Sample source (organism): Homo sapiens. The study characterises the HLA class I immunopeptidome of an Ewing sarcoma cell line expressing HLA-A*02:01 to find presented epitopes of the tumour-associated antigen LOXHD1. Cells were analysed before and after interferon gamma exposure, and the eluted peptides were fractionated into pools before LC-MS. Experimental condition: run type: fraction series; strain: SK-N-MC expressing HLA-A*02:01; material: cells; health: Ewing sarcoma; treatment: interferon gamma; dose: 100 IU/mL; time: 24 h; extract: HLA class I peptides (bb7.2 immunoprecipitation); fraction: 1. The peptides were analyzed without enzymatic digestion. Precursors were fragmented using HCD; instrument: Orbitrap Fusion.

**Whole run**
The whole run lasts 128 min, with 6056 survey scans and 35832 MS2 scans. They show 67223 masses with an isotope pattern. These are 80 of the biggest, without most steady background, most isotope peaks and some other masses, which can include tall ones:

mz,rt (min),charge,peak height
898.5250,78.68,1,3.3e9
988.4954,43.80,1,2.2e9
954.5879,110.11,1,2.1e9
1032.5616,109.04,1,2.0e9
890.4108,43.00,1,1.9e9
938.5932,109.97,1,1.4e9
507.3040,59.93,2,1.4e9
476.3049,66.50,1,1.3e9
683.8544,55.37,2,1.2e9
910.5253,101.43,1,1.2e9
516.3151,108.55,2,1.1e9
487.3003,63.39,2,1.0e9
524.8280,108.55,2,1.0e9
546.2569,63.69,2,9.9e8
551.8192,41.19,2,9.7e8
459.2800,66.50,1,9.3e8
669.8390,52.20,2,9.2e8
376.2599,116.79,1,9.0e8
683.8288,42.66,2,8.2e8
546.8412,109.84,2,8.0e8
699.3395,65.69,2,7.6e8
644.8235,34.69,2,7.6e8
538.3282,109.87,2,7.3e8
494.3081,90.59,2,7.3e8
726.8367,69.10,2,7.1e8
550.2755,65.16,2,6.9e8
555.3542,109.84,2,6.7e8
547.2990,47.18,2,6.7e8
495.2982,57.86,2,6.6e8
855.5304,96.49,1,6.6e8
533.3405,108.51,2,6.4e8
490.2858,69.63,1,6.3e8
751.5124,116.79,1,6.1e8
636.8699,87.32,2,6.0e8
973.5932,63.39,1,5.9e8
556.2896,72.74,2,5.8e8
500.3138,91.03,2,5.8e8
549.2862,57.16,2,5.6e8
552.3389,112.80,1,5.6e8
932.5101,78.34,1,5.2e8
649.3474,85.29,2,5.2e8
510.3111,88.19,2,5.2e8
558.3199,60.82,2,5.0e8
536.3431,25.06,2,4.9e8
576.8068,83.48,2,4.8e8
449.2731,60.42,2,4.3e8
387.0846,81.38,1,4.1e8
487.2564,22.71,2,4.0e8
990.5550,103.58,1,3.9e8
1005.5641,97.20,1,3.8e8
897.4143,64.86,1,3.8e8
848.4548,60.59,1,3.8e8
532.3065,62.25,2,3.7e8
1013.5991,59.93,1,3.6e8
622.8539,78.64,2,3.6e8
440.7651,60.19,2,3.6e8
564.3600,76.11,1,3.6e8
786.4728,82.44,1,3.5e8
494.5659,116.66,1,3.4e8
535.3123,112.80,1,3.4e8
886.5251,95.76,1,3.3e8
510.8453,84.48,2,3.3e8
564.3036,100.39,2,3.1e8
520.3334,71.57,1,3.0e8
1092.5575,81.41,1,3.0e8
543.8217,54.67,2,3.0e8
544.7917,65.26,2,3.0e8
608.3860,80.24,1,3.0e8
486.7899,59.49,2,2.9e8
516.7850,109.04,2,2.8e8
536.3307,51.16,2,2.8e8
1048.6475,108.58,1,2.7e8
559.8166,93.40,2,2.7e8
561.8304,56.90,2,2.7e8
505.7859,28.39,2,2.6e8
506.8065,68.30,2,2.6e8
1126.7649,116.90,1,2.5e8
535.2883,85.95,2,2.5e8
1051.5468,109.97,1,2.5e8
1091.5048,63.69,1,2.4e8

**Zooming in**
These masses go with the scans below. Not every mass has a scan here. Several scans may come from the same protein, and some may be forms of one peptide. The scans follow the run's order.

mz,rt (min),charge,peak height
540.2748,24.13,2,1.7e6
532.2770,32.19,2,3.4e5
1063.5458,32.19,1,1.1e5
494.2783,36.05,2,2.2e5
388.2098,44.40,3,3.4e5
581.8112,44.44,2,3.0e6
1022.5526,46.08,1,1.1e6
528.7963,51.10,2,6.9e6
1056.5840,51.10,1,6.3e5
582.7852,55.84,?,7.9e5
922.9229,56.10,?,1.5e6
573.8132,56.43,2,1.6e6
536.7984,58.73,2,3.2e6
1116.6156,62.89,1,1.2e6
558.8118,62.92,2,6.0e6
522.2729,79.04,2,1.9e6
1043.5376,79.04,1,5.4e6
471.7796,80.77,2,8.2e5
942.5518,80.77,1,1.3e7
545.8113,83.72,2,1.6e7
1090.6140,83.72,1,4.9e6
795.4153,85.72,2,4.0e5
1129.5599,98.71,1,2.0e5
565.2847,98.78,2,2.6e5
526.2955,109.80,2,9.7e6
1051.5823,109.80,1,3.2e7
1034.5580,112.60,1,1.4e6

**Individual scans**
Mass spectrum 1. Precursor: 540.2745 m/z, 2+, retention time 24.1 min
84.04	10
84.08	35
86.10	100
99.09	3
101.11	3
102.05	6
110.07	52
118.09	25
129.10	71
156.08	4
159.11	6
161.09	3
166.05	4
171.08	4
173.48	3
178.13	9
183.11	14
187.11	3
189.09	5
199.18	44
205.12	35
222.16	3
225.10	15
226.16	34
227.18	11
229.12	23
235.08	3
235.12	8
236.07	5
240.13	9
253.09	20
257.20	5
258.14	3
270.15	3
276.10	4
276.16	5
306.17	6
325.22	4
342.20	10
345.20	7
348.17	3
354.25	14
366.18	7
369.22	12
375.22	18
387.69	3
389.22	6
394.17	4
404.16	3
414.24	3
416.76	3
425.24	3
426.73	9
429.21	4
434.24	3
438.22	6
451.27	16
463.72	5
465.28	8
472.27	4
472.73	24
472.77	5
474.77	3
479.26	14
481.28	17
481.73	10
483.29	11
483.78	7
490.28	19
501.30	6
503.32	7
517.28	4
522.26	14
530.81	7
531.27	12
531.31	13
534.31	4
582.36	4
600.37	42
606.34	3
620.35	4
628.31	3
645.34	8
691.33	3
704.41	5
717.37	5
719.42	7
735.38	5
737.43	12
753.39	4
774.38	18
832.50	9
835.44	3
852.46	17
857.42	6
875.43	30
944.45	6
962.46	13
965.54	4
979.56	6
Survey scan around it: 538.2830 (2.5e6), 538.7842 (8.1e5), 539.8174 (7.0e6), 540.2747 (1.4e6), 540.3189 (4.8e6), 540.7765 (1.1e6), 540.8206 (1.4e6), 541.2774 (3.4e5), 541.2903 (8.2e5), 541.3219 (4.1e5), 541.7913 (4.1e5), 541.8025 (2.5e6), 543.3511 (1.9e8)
Best candidate: KIM(+15.99)QQETSV
Confidence: 0.99
Protein: FMR1-interacting protein NUFIP2 (NUFIP2, Q7Z417)
What each peak is: 118.09 y1, 205.12 y2, 306.17 y3, 691.33 y6, 389.22 b3, 517.28 b4, 645.34 b5, 774.38 b6, 387.69 b6^2, 875.43 b7, 438.22 b7^2, 962.46 b8, 481.73 b8^2, 187.11 y2-18, 325.22 b3-64, 628.31 b5-17, 857.42 b7-18, 429.21 b7-18^2, 944.45 b8-18, 472.73 b8-18^2, 101.11 a1, 531.27 precursor-18^2, 404.16 int. M(+15.99)QQ, 84.04 E-18 immonium, 84.08 K-17 immonium, 86.10 L/I immonium, 102.05 E immonium
Further peaks fit a co-eluting peptide: LLDHPKKEV (2+), giving 227.18 b2, 342.20 b3, 375.22 y3, 479.26 b4, 503.32 y4, 600.37 y5, 704.41 b6, 737.43 y6, 832.50 b7, 852.46 y7, 965.54 y8

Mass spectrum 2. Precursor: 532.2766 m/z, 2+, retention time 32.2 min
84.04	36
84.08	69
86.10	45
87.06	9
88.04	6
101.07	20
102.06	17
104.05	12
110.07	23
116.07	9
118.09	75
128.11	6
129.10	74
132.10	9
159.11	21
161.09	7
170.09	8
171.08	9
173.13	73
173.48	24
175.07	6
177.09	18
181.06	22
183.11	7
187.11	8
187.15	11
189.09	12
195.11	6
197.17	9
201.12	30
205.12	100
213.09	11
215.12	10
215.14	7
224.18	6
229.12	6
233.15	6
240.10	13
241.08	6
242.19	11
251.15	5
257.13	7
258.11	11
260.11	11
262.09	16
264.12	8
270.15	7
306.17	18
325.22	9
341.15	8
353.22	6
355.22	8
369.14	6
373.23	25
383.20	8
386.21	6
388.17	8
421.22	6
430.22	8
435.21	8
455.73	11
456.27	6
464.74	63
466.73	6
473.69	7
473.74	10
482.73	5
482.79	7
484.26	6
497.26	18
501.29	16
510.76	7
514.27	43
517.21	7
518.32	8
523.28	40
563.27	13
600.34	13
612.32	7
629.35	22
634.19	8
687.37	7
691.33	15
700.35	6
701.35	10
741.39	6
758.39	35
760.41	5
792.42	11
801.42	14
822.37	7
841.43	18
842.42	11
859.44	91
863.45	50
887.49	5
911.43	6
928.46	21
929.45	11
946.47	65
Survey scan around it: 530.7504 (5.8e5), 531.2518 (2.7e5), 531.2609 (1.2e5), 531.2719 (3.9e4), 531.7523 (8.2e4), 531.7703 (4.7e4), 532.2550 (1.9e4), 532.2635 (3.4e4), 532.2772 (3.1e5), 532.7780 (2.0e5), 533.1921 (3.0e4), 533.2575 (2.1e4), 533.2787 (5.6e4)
Against scan 1, this peptide measures about 16.00 Da lighter. Shared peaks include scan 1's y1, y2, y3 and y6. Shifted by that mass: scan 1's b3 to 373.23, b4 to 501.29, b5 to 629.35, b6 to 758.39, b7 to 859.44.
Best candidate: KIMQQETSV
Confidence: 0.99
Protein: FMR1-interacting protein NUFIP2 (NUFIP2, Q7Z417)
What each peak is: 118.09 y1, 205.12 y2, 306.17 y3, 435.21 y4, 563.27 y5, 691.33 y6, 822.37 y7, 242.19 b2, 373.23 b3, 501.29 b4, 251.15 b4^2, 629.35 b5, 758.39 b6, 859.44 b7, 430.22 b7^2, 946.47 b8, 473.74 b8^2, 187.11 y2-18, 224.18 b2-18, 355.22 b3-18, 484.26 b4-17, 612.32 b5-17, 841.43 b7-18, 842.42 b7-17, 421.22 b7-18^2, 928.46 b8-18, 929.45 b8-17, 464.74 b8-18^2, 523.28 precursor-18^2, 161.09 int. TS-28, 171.08 int. TS-18, 189.09 int. TS, 240.10 int. QE-18, 257.13 int. QQ, 258.11 int. QE, 260.11 int. MQ, 388.17 int. MQQ, 517.21 int. MQQE, 84.04 E-18 immonium, 84.08 K-17 immonium, 86.10 L/I immonium, 101.07 Q immonium, 102.06 E immonium, 104.05 M immonium

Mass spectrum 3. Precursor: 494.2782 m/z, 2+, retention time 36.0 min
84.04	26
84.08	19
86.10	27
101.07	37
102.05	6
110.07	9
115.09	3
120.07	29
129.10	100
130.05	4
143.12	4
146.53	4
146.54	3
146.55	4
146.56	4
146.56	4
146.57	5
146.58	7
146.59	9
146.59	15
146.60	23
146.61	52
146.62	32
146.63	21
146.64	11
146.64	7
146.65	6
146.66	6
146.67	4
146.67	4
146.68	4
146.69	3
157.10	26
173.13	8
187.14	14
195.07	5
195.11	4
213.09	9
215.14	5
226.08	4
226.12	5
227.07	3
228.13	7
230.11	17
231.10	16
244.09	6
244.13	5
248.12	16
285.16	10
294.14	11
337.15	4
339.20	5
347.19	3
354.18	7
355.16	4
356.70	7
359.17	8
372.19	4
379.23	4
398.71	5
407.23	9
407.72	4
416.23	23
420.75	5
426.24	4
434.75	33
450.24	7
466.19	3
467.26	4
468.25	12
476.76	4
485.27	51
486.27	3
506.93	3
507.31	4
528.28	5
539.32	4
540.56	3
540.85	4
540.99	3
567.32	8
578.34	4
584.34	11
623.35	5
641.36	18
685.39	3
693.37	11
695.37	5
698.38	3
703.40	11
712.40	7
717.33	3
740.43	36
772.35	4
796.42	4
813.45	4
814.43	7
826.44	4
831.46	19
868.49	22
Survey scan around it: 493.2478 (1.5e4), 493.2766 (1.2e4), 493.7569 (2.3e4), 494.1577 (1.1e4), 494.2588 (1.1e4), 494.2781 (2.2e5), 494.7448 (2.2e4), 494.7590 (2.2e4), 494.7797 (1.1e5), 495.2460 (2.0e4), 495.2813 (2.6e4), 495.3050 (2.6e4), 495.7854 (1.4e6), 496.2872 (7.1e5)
Best candidate: GVQDKLVQT
Confidence: 0.99
Protein: Cytoplasmic dynein 1 heavy chain 1 (DYNC1H1, Q14204)
What each peak is: 120.07 y1, 248.12 y2, 347.19 y3, 703.40 y6, 831.46 y7, 416.23 y7^2, 157.10 b2, 285.16 b3, 528.28 b5, 641.36 b6, 740.43 b7, 868.49 b8, 434.75 b8^2, 102.05 y1-18, 230.11 y2-18, 231.10 y2-17, 685.39 y6-18, 813.45 y7-18, 814.43 y7-17, 407.23 y7-18^2, 407.72 y7-17^2, 623.35 b6-18, 426.24 b8-17^2, 129.10 a2, 485.27 precursor-18^2, 228.13 int. VQ, 244.09 int. QD, 244.13 int. DK, 372.19 int. QDK, 84.04 Q-17 immonium, 84.08 K-17 immonium, 86.10 L/I immonium, 101.07 Q immonium

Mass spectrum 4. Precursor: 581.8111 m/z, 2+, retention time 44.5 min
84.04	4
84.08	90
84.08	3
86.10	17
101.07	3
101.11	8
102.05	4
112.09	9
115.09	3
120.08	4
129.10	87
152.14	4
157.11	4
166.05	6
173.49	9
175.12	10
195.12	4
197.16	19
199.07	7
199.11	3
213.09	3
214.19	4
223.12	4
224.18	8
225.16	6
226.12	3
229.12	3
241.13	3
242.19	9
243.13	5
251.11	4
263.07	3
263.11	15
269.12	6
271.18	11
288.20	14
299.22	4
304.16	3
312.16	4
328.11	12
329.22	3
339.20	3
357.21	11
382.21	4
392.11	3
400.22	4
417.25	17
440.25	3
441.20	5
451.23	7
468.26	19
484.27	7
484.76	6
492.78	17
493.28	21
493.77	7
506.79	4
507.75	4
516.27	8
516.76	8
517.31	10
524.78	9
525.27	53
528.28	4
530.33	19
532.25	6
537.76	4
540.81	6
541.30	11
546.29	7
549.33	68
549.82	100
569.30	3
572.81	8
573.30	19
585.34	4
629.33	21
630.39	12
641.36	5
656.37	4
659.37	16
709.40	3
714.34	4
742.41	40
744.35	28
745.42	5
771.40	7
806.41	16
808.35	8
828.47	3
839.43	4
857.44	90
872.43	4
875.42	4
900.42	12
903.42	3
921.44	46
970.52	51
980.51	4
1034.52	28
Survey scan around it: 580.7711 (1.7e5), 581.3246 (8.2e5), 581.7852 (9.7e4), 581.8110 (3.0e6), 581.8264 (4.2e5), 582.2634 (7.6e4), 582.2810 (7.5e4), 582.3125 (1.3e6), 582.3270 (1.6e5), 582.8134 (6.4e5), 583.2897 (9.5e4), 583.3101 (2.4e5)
Best candidate: KLDM(+15.99)EIERI
Confidence: 0.99
Protein: Cytoplasmic dynein 1 heavy chain 1 (DYNC1H1, Q14204)
What each peak is: 288.20 y2, 417.25 y3, 530.33 y4, 659.37 y5, 806.41 y6, 921.44 y7, 1034.52 y8, 242.19 b2, 357.21 b3, 875.42 b7, 516.27 b8^2, 271.18 y2-17, 400.22 y3-17, 641.36 y5-18, 742.41 y6-64, 857.44 y7-64, 903.42 y7-18, 970.52 y8-64, 224.18 b2-18, 225.16 b2-17, 339.20 b3-18, 440.25 b4-64, 507.75 b8-17^2, 101.11 a1, 214.19 a2, 329.22 a3, 572.81 precursor-18^2, 573.30 precursor-17^2, 392.11 int. DM(+15.99)E, 528.28 int. EIER, 84.04 E-18 immonium, 84.08 K-17 immonium, 86.10 L/I immonium, 102.05 E immonium, 112.09 R-17 immonium

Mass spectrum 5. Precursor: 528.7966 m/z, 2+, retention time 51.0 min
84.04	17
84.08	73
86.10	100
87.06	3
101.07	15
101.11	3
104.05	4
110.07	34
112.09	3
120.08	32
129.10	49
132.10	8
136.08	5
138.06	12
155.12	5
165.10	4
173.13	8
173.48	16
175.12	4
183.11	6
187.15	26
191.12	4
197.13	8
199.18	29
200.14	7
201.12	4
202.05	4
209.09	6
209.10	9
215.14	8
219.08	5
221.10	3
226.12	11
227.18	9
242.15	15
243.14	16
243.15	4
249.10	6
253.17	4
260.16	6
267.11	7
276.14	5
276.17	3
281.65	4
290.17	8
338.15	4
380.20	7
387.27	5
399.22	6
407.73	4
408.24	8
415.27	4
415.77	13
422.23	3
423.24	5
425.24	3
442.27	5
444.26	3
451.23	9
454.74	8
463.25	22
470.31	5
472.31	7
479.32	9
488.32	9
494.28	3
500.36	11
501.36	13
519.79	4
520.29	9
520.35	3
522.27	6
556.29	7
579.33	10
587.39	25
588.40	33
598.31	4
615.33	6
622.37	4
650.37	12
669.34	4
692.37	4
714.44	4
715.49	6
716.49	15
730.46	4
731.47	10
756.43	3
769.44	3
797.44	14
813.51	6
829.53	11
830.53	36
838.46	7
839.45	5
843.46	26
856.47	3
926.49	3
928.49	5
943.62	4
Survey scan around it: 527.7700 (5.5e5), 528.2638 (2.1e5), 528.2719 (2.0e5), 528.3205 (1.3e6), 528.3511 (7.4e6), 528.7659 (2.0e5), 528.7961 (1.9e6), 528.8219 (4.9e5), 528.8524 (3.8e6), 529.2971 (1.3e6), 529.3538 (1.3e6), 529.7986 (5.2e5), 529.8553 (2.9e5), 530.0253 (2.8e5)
Best candidate: KALEHAFQL
Confidence: 0.99
Protein: Cytoplasmic dynein 1 heavy chain 1 (DYNC1H1, Q14204)
What each peak is: 132.10 y1, 260.16 y2, 615.33 y5, 928.49 y8, 200.14 b2, 442.27 b4, 579.33 b5, 290.17 b5^2, 650.37 b6, 797.44 b7, 399.22 b7^2, 463.25 b8^2, 242.15 y2-18, 243.14 y2-17, 598.31 y5-17, 839.45 y7-18, 183.11 b2-17, 425.24 b4-17, 281.65 b5-17^2, 454.74 b8-17^2, 101.11 a1, 622.37 a6, 769.44 a7, 519.79 precursor-18^2, 520.29 precursor-17^2, 338.15 int. EHA, 380.20 int. LEH, 451.23 int. ALEH, 84.04 E-18 immonium, 84.08 K-17 immonium, 86.10 L/I immonium, 101.07 Q immonium, 110.07 H immonium, 120.08 F immonium

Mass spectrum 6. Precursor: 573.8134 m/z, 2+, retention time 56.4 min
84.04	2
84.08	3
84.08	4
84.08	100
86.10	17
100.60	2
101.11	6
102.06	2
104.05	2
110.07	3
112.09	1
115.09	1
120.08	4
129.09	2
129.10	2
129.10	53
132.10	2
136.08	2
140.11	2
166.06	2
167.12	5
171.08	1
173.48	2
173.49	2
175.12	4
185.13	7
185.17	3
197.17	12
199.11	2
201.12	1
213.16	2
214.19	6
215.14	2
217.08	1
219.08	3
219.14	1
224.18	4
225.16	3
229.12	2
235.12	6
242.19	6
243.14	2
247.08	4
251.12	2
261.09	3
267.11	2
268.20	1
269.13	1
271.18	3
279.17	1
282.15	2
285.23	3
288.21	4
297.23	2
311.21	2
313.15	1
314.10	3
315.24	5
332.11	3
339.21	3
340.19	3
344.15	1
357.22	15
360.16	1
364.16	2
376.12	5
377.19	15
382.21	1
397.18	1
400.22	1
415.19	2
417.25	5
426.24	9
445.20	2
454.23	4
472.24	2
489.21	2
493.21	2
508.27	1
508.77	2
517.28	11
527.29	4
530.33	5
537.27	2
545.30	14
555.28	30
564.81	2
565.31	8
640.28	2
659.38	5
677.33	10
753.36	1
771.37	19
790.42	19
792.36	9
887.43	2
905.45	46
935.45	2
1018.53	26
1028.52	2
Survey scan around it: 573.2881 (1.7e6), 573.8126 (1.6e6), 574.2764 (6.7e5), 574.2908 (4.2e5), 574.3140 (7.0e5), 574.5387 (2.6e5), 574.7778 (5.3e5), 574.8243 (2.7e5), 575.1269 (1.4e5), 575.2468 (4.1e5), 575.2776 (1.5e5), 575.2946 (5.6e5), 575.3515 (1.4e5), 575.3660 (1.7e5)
Relative to scan 4, this peptide measures about 16.00 Da lighter. Recurring here: that scan's b2, b3, y2, y3, y4 and y5. Moved by the same mass, divided by the ion's charge: that scan's b8^2 to 508.27, y6 to 790.42, y7 to 905.45, y8 to 1018.53.
Best candidate: KLDMEIERI
Confidence: 0.99
Protein: Cytoplasmic dynein 1 heavy chain 1 (DYNC1H1, Q14204)
What each peak is: 132.10 y1, 288.21 y2, 417.25 y3, 530.33 y4, 659.38 y5, 790.42 y6, 905.45 y7, 1018.53 y8, 242.19 b2, 357.22 b3, 508.27 b8^2, 271.18 y2-17, 400.22 y3-17, 887.43 y7-18, 224.18 b2-18, 225.16 b2-17, 339.21 b3-18, 340.19 b3-17, 101.11 a1, 214.19 a2, 564.81 precursor-18^2, 565.31 precursor-17^2, 360.16 int. LDM, 376.12 int. DME, 489.21 int. LDME, 84.04 E-18 immonium, 84.08 K-17 immonium, 86.10 L/I immonium, 102.06 E immonium, 104.05 M immonium, 112.09 R-17 immonium

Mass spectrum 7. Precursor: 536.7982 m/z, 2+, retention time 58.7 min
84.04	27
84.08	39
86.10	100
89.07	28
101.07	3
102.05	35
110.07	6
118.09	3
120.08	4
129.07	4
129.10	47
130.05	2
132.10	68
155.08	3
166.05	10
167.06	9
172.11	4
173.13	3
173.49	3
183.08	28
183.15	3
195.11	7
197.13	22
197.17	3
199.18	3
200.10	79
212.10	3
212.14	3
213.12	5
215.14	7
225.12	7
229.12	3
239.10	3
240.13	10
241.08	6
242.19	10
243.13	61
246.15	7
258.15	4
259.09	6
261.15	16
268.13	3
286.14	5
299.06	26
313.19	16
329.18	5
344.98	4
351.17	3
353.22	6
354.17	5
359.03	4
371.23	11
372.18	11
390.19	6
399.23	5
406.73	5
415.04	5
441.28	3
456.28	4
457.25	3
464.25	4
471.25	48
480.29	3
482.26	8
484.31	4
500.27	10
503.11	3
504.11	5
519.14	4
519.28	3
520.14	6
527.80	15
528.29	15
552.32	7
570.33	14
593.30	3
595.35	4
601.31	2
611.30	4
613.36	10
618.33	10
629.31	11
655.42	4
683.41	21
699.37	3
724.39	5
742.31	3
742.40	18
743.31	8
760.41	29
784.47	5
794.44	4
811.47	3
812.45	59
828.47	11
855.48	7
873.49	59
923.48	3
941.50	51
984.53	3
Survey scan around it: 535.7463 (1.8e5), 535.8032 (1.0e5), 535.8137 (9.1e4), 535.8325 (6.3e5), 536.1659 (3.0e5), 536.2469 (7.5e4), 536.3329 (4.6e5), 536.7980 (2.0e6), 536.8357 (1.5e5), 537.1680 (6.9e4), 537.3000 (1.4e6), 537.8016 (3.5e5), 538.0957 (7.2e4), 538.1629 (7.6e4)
Best candidate: AQIKELEEL
Confidence: 0.99
Protein: Nuclear mitotic apparatus protein 1 (NUMA1, Q14980)
What each peak is: 132.10 y1, 261.15 y2, 390.19 y3, 760.41 y6, 873.49 y7, 200.10 b2, 313.19 b3, 441.28 b4, 570.33 b5, 683.41 b6, 812.45 b7, 406.73 b7^2, 941.50 b8, 471.25 b8^2, 243.13 y2-18, 372.18 y3-18, 742.40 y6-18, 855.48 y7-18, 984.53 y8-17, 183.08 b2-17, 212.14 b4-18^2, 552.32 b5-18, 794.44 b7-18, 923.48 b8-18, 172.11 a2, 527.80 precursor-18^2, 528.29 precursor-17^2, 240.13 int. KE-18, 241.08 int. EE-18, 242.19 int. IK, 258.15 int. KE, 259.09 int. EE, 353.22 int. IKE-18, 371.23 int. IKE, 484.31 int. IKEL, 500.27 int. KELE, 84.04 E-18 immonium, 84.08 K-17 immonium, 86.10 L/I immonium, 101.07 Q immonium, 102.05 E immonium

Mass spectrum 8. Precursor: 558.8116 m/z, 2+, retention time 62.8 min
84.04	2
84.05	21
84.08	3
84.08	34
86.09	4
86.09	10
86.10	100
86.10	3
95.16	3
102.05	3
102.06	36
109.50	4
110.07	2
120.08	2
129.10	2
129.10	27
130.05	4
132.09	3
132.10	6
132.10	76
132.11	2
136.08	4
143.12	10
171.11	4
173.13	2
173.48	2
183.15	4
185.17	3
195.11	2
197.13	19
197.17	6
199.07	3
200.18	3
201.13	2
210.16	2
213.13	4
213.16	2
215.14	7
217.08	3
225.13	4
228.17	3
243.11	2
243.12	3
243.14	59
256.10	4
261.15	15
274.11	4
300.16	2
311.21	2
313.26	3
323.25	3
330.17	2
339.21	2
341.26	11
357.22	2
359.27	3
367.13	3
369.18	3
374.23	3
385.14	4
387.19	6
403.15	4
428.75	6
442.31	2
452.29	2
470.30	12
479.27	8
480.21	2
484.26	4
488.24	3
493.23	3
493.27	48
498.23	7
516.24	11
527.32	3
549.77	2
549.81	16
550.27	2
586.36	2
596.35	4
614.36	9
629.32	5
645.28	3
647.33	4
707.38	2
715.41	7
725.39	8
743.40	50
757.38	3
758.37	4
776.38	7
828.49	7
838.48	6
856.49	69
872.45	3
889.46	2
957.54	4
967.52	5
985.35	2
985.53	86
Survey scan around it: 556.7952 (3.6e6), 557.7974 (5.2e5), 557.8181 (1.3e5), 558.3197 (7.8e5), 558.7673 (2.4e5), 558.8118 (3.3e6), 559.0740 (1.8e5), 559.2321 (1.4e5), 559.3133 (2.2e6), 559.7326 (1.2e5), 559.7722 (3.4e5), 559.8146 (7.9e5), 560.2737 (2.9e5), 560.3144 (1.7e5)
Best candidate: KVLEGSELEL
Confidence: 0.99
Protein: Nuclear mitotic apparatus protein 1 (NUMA1, Q14980)
What each peak is: 132.10 y1, 261.15 y2, 374.23 y3, 647.33 y6, 776.38 y7, 889.46 y8, 228.17 b2, 341.26 b3, 470.30 b4, 527.32 b5, 614.36 b6, 743.40 b7, 856.49 b8, 428.75 b8^2, 985.53 b9, 493.27 b9^2, 243.14 y2-18, 629.32 y6-18, 758.37 y7-18, 210.16 b2-18, 323.25 b3-18, 452.29 b4-18, 596.35 b6-18, 725.39 b7-18, 838.48 b8-18, 967.52 b9-18, 484.26 b9-18^2, 200.18 a2, 313.26 a3, 442.31 a4, 586.36 a6, 715.41 a7, 828.49 a8, 957.54 a9, 549.81 precursor-18^2, 185.17 int. VL-28, 199.07 int. SE-18, 213.16 int. VL, 217.08 int. SE, 256.10 int. EGS-18, 274.11 int. EGS, 300.16 int. LEG, 330.17 int. SEL, 387.19 int. LEGS, 403.15 int. EGSE, 84.05 E-18 immonium, 84.08 K-17 immonium, 86.10 L/I immonium, 102.06 E immonium

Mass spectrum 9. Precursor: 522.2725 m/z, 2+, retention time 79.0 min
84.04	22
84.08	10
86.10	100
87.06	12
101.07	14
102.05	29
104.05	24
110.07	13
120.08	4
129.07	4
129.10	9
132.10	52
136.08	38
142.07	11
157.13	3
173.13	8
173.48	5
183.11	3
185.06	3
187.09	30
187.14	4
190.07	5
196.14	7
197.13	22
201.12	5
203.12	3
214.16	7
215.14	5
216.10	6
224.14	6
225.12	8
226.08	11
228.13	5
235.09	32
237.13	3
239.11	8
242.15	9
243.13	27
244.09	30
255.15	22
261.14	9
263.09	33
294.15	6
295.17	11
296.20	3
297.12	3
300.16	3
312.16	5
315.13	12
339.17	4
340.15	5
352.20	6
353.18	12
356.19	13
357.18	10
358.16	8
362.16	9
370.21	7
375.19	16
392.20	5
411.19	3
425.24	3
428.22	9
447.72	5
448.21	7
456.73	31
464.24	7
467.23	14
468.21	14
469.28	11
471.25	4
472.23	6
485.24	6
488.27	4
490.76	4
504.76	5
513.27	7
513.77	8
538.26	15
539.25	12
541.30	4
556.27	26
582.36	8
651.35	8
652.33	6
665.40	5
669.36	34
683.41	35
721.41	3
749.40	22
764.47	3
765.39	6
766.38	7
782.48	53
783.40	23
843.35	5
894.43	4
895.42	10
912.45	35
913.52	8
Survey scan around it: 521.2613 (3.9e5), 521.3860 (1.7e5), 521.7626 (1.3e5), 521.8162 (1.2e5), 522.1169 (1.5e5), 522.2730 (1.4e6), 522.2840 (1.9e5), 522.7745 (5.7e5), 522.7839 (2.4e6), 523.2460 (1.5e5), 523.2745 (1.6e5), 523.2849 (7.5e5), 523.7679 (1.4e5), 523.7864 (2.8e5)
Best candidate: QLQDALNEL
Confidence: 0.99
Protein: Nuclear mitotic apparatus protein 1 (NUMA1, Q14980)
What each peak is: 132.10 y1, 261.14 y2, 375.19 y3, 488.27 y4, 242.15 b2, 370.21 b3, 485.24 b4, 556.27 b5, 669.36 b6, 783.40 b7, 912.45 b8, 243.13 y2-18, 357.18 y3-18, 358.16 y3-17, 471.25 y4-17, 541.30 y5-18, 224.14 b2-18, 225.12 b2-17, 352.20 b3-18, 353.18 b3-17, 467.23 b4-18, 468.21 b4-17, 538.26 b5-18, 539.25 b5-17, 651.35 b6-18, 652.33 b6-17, 765.39 b7-18, 766.38 b7-17, 894.43 b8-18, 895.42 b8-17, 101.07 a1, 214.16 a2, 513.27 precursor-18^2, 216.10 int. QD-28, 228.13 int. LN, 244.09 int. QD, 300.16 int. DAL, 315.13 int. QDA, 428.22 int. LQDA, 84.04 E-18 immonium, 86.10 L/I immonium, 87.06 N immonium, 102.05 E immonium, 513.77 precursor-18^2 M+1

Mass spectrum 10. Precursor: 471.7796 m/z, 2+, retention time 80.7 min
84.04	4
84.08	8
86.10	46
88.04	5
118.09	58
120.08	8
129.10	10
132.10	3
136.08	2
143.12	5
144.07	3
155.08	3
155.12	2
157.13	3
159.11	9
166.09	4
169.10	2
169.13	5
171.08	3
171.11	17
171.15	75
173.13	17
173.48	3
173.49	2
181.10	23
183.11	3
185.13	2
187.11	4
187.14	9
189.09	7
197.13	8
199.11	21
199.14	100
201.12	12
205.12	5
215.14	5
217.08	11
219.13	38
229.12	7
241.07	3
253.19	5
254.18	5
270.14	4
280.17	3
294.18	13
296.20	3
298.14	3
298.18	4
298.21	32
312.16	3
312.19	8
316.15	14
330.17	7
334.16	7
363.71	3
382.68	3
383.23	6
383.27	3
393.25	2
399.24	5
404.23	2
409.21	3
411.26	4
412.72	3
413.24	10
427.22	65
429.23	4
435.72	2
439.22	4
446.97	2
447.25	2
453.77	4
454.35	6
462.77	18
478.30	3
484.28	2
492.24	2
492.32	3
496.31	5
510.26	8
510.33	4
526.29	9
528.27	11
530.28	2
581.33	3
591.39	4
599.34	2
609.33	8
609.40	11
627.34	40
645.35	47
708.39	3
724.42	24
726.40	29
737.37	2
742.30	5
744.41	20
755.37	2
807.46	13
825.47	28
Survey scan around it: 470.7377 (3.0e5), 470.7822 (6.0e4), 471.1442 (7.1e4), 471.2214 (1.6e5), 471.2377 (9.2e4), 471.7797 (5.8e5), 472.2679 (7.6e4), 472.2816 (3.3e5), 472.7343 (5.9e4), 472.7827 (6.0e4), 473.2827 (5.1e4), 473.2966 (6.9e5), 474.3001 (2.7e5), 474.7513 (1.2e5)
Best candidate: VVVPTLDTV
Confidence: 0.99
Protein: Cytoplasmic dynein 1 heavy chain 1 (DYNC1H1, Q14204)
What each peak is: 118.09 y1, 219.13 y2, 334.16 y3, 447.25 y4, 645.35 y6, 744.41 y7, 199.14 b2, 298.21 b3, 496.31 b5, 609.40 b6, 724.42 b7, 825.47 b8, 201.12 y2-18, 316.15 y3-18, 429.23 y4-18, 530.28 y5-18, 627.34 y6-18, 726.40 y7-18, 478.30 b5-18, 591.39 b6-18, 807.46 b8-18, 171.15 a2, 462.77 precursor-18^2, 169.13 int. VP-28, 171.11 int. PT-28, 181.10 int. PT-18, 187.14 int. TL-28, 189.09 int. DT-28, 197.13 int. VP, 199.11 int. PT, 215.14 int. TL, 217.08 int. DT, 229.12 int. LD, 280.17 int. VPT-18, 294.18 int. PTL-18, 296.20 int. VVP, 298.18 int. VPT, 312.16 int. TLD-18, 312.19 int. PTL, 330.17 int. TLD, 411.26 int. VPTL, 427.22 int. PTLD, 528.27 int. PTLDT, 86.10 L/I immonium, 88.04 D immonium

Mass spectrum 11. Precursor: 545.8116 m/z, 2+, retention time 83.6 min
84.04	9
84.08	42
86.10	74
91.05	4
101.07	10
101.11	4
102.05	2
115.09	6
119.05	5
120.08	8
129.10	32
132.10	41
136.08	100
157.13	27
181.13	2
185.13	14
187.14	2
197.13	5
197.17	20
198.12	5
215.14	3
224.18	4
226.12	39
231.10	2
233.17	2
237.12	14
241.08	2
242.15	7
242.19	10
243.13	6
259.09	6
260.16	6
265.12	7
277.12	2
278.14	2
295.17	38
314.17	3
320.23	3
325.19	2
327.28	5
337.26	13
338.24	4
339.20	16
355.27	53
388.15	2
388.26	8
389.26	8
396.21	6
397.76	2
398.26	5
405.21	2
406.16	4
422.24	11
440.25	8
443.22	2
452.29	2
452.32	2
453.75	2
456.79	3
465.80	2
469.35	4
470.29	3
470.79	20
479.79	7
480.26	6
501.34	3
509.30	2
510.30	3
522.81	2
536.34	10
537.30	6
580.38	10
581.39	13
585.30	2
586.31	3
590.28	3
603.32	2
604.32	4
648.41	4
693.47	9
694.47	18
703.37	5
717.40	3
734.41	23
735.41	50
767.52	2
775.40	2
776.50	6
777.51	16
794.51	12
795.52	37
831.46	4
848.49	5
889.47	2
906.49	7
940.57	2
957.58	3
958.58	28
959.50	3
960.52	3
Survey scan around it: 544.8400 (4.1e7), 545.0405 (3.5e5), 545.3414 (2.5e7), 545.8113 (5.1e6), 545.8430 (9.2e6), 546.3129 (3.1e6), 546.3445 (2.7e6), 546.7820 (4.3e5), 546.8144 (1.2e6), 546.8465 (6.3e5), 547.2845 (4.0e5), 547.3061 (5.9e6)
Best candidate: ALEEFLKQI
Confidence: 0.99
Protein: Cytoplasmic dynein 1 heavy chain 1 (DYNC1H1, Q14204)
What each peak is: 132.10 y1, 260.16 y2, 388.26 y3, 501.34 y4, 648.41 y5, 906.49 y7, 453.75 y7^2, 185.13 b2, 314.17 b3, 443.22 b4, 590.28 b5, 703.37 b6, 831.46 b7, 480.26 b8^2, 242.15 y2-18, 243.13 y2-17, 889.47 y7-17, 157.13 a2, 537.30 precursor-17^2, 388.15 int. EEF-18, 389.26 int. FLK, 406.16 int. EEF, 84.04 E-18 immonium, 84.08 K-17 immonium, 86.10 L/I immonium, 101.07 Q immonium, 101.11 K immonium, 102.05 E immonium, 120.08 F immonium

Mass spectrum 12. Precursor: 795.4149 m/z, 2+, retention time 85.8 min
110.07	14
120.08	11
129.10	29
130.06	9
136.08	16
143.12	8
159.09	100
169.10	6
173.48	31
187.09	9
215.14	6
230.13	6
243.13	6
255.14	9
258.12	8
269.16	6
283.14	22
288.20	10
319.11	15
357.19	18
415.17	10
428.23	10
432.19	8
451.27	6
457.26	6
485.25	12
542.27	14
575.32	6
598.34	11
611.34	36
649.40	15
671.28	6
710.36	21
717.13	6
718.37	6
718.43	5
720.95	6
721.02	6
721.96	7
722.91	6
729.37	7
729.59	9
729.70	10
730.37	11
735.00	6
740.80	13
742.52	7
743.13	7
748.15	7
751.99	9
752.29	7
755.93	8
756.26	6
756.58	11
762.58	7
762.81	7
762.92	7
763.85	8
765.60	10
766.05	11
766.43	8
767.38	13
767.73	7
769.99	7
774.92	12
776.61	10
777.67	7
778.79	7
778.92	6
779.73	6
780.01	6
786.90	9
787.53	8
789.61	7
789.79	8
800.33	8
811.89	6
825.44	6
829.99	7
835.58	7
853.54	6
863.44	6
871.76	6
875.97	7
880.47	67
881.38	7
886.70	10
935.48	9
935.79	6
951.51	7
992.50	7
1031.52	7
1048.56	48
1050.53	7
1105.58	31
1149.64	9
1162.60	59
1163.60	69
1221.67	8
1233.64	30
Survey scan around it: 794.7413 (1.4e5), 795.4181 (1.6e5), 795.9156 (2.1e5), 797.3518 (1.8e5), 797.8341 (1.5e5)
Best candidate: GLWAGGPAPGQFYRI
Confidence: 0.99
Protein: Proteasome subunit beta type-4 (PSMB4, P28070)
What each peak is: 288.20 y2, 451.27 y3, 598.34 y4, 880.47 y7, 1048.56 y9, 1105.58 y10, 1162.60 y11, 1233.64 y12, 357.19 b3, 428.23 b4, 485.25 b5, 542.27 b6, 710.36 b8, 992.50 b11, 863.44 y7-17, 1031.52 y9-17, 143.12 a2, 457.26 a5, 786.90 precursor-17^2, 169.10 int. PA, 230.13 int. WA-28, 258.12 int. WA, 283.14 int. PGQ, 120.08 F immonium, 136.08 Y immonium, 159.09 W immonium, 1163.60 y11 M+1

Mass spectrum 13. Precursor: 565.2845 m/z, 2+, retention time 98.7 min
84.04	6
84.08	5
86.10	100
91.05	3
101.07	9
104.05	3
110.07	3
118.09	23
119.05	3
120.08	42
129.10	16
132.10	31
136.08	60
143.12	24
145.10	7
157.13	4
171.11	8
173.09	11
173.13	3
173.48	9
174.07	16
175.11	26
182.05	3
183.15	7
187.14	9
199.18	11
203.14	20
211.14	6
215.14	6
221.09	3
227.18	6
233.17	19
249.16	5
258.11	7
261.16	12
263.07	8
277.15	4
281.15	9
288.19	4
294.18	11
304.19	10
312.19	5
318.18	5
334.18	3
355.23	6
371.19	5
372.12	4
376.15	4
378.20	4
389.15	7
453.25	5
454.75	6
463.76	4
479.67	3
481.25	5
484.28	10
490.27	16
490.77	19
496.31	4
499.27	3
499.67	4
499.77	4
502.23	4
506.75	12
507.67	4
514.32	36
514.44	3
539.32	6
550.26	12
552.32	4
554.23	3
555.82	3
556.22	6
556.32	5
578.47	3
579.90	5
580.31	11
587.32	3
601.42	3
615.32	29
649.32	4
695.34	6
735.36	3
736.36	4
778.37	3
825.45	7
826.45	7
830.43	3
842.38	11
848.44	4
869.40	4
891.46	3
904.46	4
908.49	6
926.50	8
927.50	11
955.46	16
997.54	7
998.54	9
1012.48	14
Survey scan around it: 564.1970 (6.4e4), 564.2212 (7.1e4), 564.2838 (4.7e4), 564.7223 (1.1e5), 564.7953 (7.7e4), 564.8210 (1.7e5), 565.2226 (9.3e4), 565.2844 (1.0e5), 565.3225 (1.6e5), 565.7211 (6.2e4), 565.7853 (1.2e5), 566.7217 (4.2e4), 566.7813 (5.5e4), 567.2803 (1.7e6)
Best candidate: FLGYVDM(+15.99)LGV
Confidence: 0.99
Protein: Proteasome subunit beta type-4 (PSMB4, P28070)
What each peak is: 118.09 y1, 175.11 y2, 288.19 y3, 550.26 y5, 649.32 y6, 869.40 y8, 261.16 b2, 318.18 b3, 481.25 b4, 580.31 b5, 695.34 b6, 842.38 b7, 955.46 b8, 1012.48 b9, 778.37 b7-64, 891.46 b8-64, 233.17 a2, 453.25 a4, 552.32 a5, 334.18 int. LGY, 376.15 int. DM(+15.99)L, 86.10 L/I immonium, 104.05 M immonium, 120.08 F immonium, 136.08 Y immonium
Further peaks fit a co-eluting peptide: LLQEMPLTAL (2+), giving 132.10 y1, 203.14 y2, 227.18 b2, 304.19 y3, 355.23 b3, 484.28 b4, 514.32 y5, 615.32 b5, 825.45 b7, 926.50 b8, 997.54 b9

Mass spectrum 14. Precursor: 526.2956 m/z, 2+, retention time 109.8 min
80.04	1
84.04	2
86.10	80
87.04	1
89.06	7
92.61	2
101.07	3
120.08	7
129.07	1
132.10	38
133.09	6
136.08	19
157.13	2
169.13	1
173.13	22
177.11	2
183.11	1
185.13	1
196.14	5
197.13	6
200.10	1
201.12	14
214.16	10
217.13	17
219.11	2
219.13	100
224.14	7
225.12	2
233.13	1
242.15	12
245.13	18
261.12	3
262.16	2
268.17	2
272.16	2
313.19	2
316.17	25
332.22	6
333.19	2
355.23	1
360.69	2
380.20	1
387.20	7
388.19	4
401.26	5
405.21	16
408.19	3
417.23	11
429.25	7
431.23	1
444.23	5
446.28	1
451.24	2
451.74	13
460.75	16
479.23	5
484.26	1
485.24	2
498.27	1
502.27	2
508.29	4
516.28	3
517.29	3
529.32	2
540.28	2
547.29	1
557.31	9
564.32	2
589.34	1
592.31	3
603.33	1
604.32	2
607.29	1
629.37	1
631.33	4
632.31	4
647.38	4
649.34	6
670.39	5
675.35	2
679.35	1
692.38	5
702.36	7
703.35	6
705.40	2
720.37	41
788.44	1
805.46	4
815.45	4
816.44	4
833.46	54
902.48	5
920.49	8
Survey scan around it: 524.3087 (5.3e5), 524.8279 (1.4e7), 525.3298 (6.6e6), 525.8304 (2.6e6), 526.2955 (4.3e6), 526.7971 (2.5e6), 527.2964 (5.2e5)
Best candidate: QLYPFAISL
Confidence: 0.99
Protein: Cytoplasmic dynein 1 heavy chain 1 (DYNC1H1, Q14204)
What each peak is: 132.10 y1, 219.13 y2, 332.22 y3, 647.38 y6, 242.15 b2, 405.21 b3, 502.27 b4, 649.34 b5, 720.37 b6, 833.46 b7, 920.49 b8, 201.12 y2-18, 629.37 y6-18, 224.14 b2-18, 225.12 b2-17, 387.20 b3-18, 388.19 b3-17, 484.26 b4-18, 485.24 b4-17, 631.33 b5-18, 632.31 b5-17, 702.36 b6-18, 703.35 b6-17, 815.45 b7-18, 816.44 b7-17, 902.48 b8-18, 101.07 a1, 214.16 a2, 692.38 a6, 805.46 a7, 517.29 precursor-18^2, 157.13 int. AI-28, 185.13 int. AI, 217.13 int. PF-28, 219.11 int. FA, 233.13 int. YP-28, 245.13 int. PF, 261.12 int. YP, 272.16 int. AIS, 316.17 int. PFA, 408.19 int. YPF, 429.25 int. PFAI, 479.23 int. YPFA, 516.28 int. PFAIS, 84.04 Q-17 immonium, 86.10 L/I immonium, 120.08 F immonium, 136.08 Y immonium

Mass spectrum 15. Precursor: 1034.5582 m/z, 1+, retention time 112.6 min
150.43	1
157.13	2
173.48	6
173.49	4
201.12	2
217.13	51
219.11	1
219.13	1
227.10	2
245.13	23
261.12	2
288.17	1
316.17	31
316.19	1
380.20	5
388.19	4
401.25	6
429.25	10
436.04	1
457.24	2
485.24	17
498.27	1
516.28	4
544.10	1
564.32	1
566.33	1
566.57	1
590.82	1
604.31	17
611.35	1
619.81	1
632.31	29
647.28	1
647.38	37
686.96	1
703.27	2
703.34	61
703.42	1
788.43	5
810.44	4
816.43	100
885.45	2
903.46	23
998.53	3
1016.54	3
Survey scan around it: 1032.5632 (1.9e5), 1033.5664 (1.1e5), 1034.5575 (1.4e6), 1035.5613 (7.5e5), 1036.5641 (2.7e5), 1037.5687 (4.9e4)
Relative to scan 14, this peptide measures about 17.03 Da lighter. Recurring here: scan 14's y2 and y6. Moved by the same mass: that scan's b3 to 388.19, b4 to 485.24, b5 to 632.31, b6 to 703.34, b7 to 816.43.
Best candidate: (-17.03)-QLYPFAISL
Confidence: 0.99
Protein: Cytoplasmic dynein 1 heavy chain 1 (DYNC1H1, Q14204)
What each peak is: 219.13 y2, 647.38 y6, 810.44 y7, 388.19 b3, 485.24 b4, 632.31 b5, 703.34 b6, 816.43 b7, 903.46 b8, 201.12 y2-18, 885.45 b8-18, 457.24 a4, 604.31 a5, 788.43 a7, 1016.54 precursor-18, 217.13 int. PF-28, 219.11 int. FA, 245.13 int. PF, 261.12 int. YP, 316.17 int. PFA, 429.25 int. PFAI, 516.28 int. PFAIS

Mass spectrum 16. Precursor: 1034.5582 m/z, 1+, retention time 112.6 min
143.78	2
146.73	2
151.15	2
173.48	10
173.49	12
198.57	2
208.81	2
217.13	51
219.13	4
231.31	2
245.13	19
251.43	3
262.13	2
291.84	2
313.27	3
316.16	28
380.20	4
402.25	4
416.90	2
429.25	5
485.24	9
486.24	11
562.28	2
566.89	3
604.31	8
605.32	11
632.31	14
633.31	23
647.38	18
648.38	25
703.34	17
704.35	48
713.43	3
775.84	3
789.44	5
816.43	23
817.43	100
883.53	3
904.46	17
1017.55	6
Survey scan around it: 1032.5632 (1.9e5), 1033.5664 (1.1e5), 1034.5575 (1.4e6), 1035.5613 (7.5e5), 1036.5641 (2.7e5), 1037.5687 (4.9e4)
The same precursor as scan 15 and at about the same time. The peaks in common include that scan's b4, b5, b6, b7, y2 and y6.
Best candidate: (-17.03)-QLYPFAISL
Confidence: 0.99
Protein: Cytoplasmic dynein 1 heavy chain 1 (DYNC1H1, Q14204)
What each peak is: 219.13 y2, 647.38 y6, 485.24 b4, 632.31 b5, 703.34 b6, 816.43 b7, 604.31 a5

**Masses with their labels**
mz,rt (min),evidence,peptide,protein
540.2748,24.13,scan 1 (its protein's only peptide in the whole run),KIM(+15.99)QQETSV,NUFIP2 (rests on one peptide)
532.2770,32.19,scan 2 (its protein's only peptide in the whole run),KIMQQETSV,NUFIP2 (rests on one peptide)
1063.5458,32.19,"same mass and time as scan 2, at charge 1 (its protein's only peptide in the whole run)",KIMQQETSV,NUFIP2 (rests on one peptide)
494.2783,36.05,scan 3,GVQDKLVQT,DYNC1H1
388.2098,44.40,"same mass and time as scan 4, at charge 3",KLDM(+15.99)EIERI,DYNC1H1
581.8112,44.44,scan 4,KLDM(+15.99)EIERI,DYNC1H1
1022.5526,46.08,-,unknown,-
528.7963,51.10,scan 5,KALEHAFQL,DYNC1H1
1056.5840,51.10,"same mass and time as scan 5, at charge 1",KALEHAFQL,DYNC1H1
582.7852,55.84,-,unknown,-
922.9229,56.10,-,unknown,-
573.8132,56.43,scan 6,KLDMEIERI,DYNC1H1
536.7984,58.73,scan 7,AQIKELEEL,NUMA1
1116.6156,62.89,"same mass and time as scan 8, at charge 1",KVLEGSELEL,NUMA1
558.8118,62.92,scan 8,KVLEGSELEL,NUMA1
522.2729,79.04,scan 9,QLQDALNEL,NUMA1
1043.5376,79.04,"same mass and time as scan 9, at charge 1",QLQDALNEL,NUMA1
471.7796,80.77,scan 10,VVVPTLDTV,DYNC1H1
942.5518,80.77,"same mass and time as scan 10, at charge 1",VVVPTLDTV,DYNC1H1
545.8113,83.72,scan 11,ALEEFLKQI,DYNC1H1
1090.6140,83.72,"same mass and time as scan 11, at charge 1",ALEEFLKQI,DYNC1H1
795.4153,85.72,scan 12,GLWAGGPAPGQFYRI,PSMB4
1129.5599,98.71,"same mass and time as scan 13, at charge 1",FLGYVDM(+15.99)LGV,PSMB4
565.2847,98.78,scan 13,FLGYVDM(+15.99)LGV,PSMB4
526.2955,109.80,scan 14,QLYPFAISL,DYNC1H1
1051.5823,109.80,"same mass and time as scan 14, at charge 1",QLYPFAISL,DYNC1H1
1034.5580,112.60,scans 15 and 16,(-17.03)-QLYPFAISL,DYNC1H1

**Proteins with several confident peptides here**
- Scans 3, 4, 5, 6, 10, 11, 14, 15 and 16: 6 peptides of Cytoplasmic dynein 1 heavy chain 1 (DYNC1H1, Q14204). These scans cover residues 773-781, 902-910, 1458-1466, 1874-1882, 2435-2443 and 2567-2575 of its 4646 residues.
- Scans 7, 8 and 9: 3 peptides of Nuclear mitotic apparatus protein 1 (NUMA1, Q14980). These scans cover residues 86-95, 336-344 and 1075-1083 of its 2115 residues.
- Scans 12 and 13: 2 peptides of Proteasome subunit beta type-4 (PSMB4, P28070). These scans cover residues 10-24 and 166-175 of its 264 residues.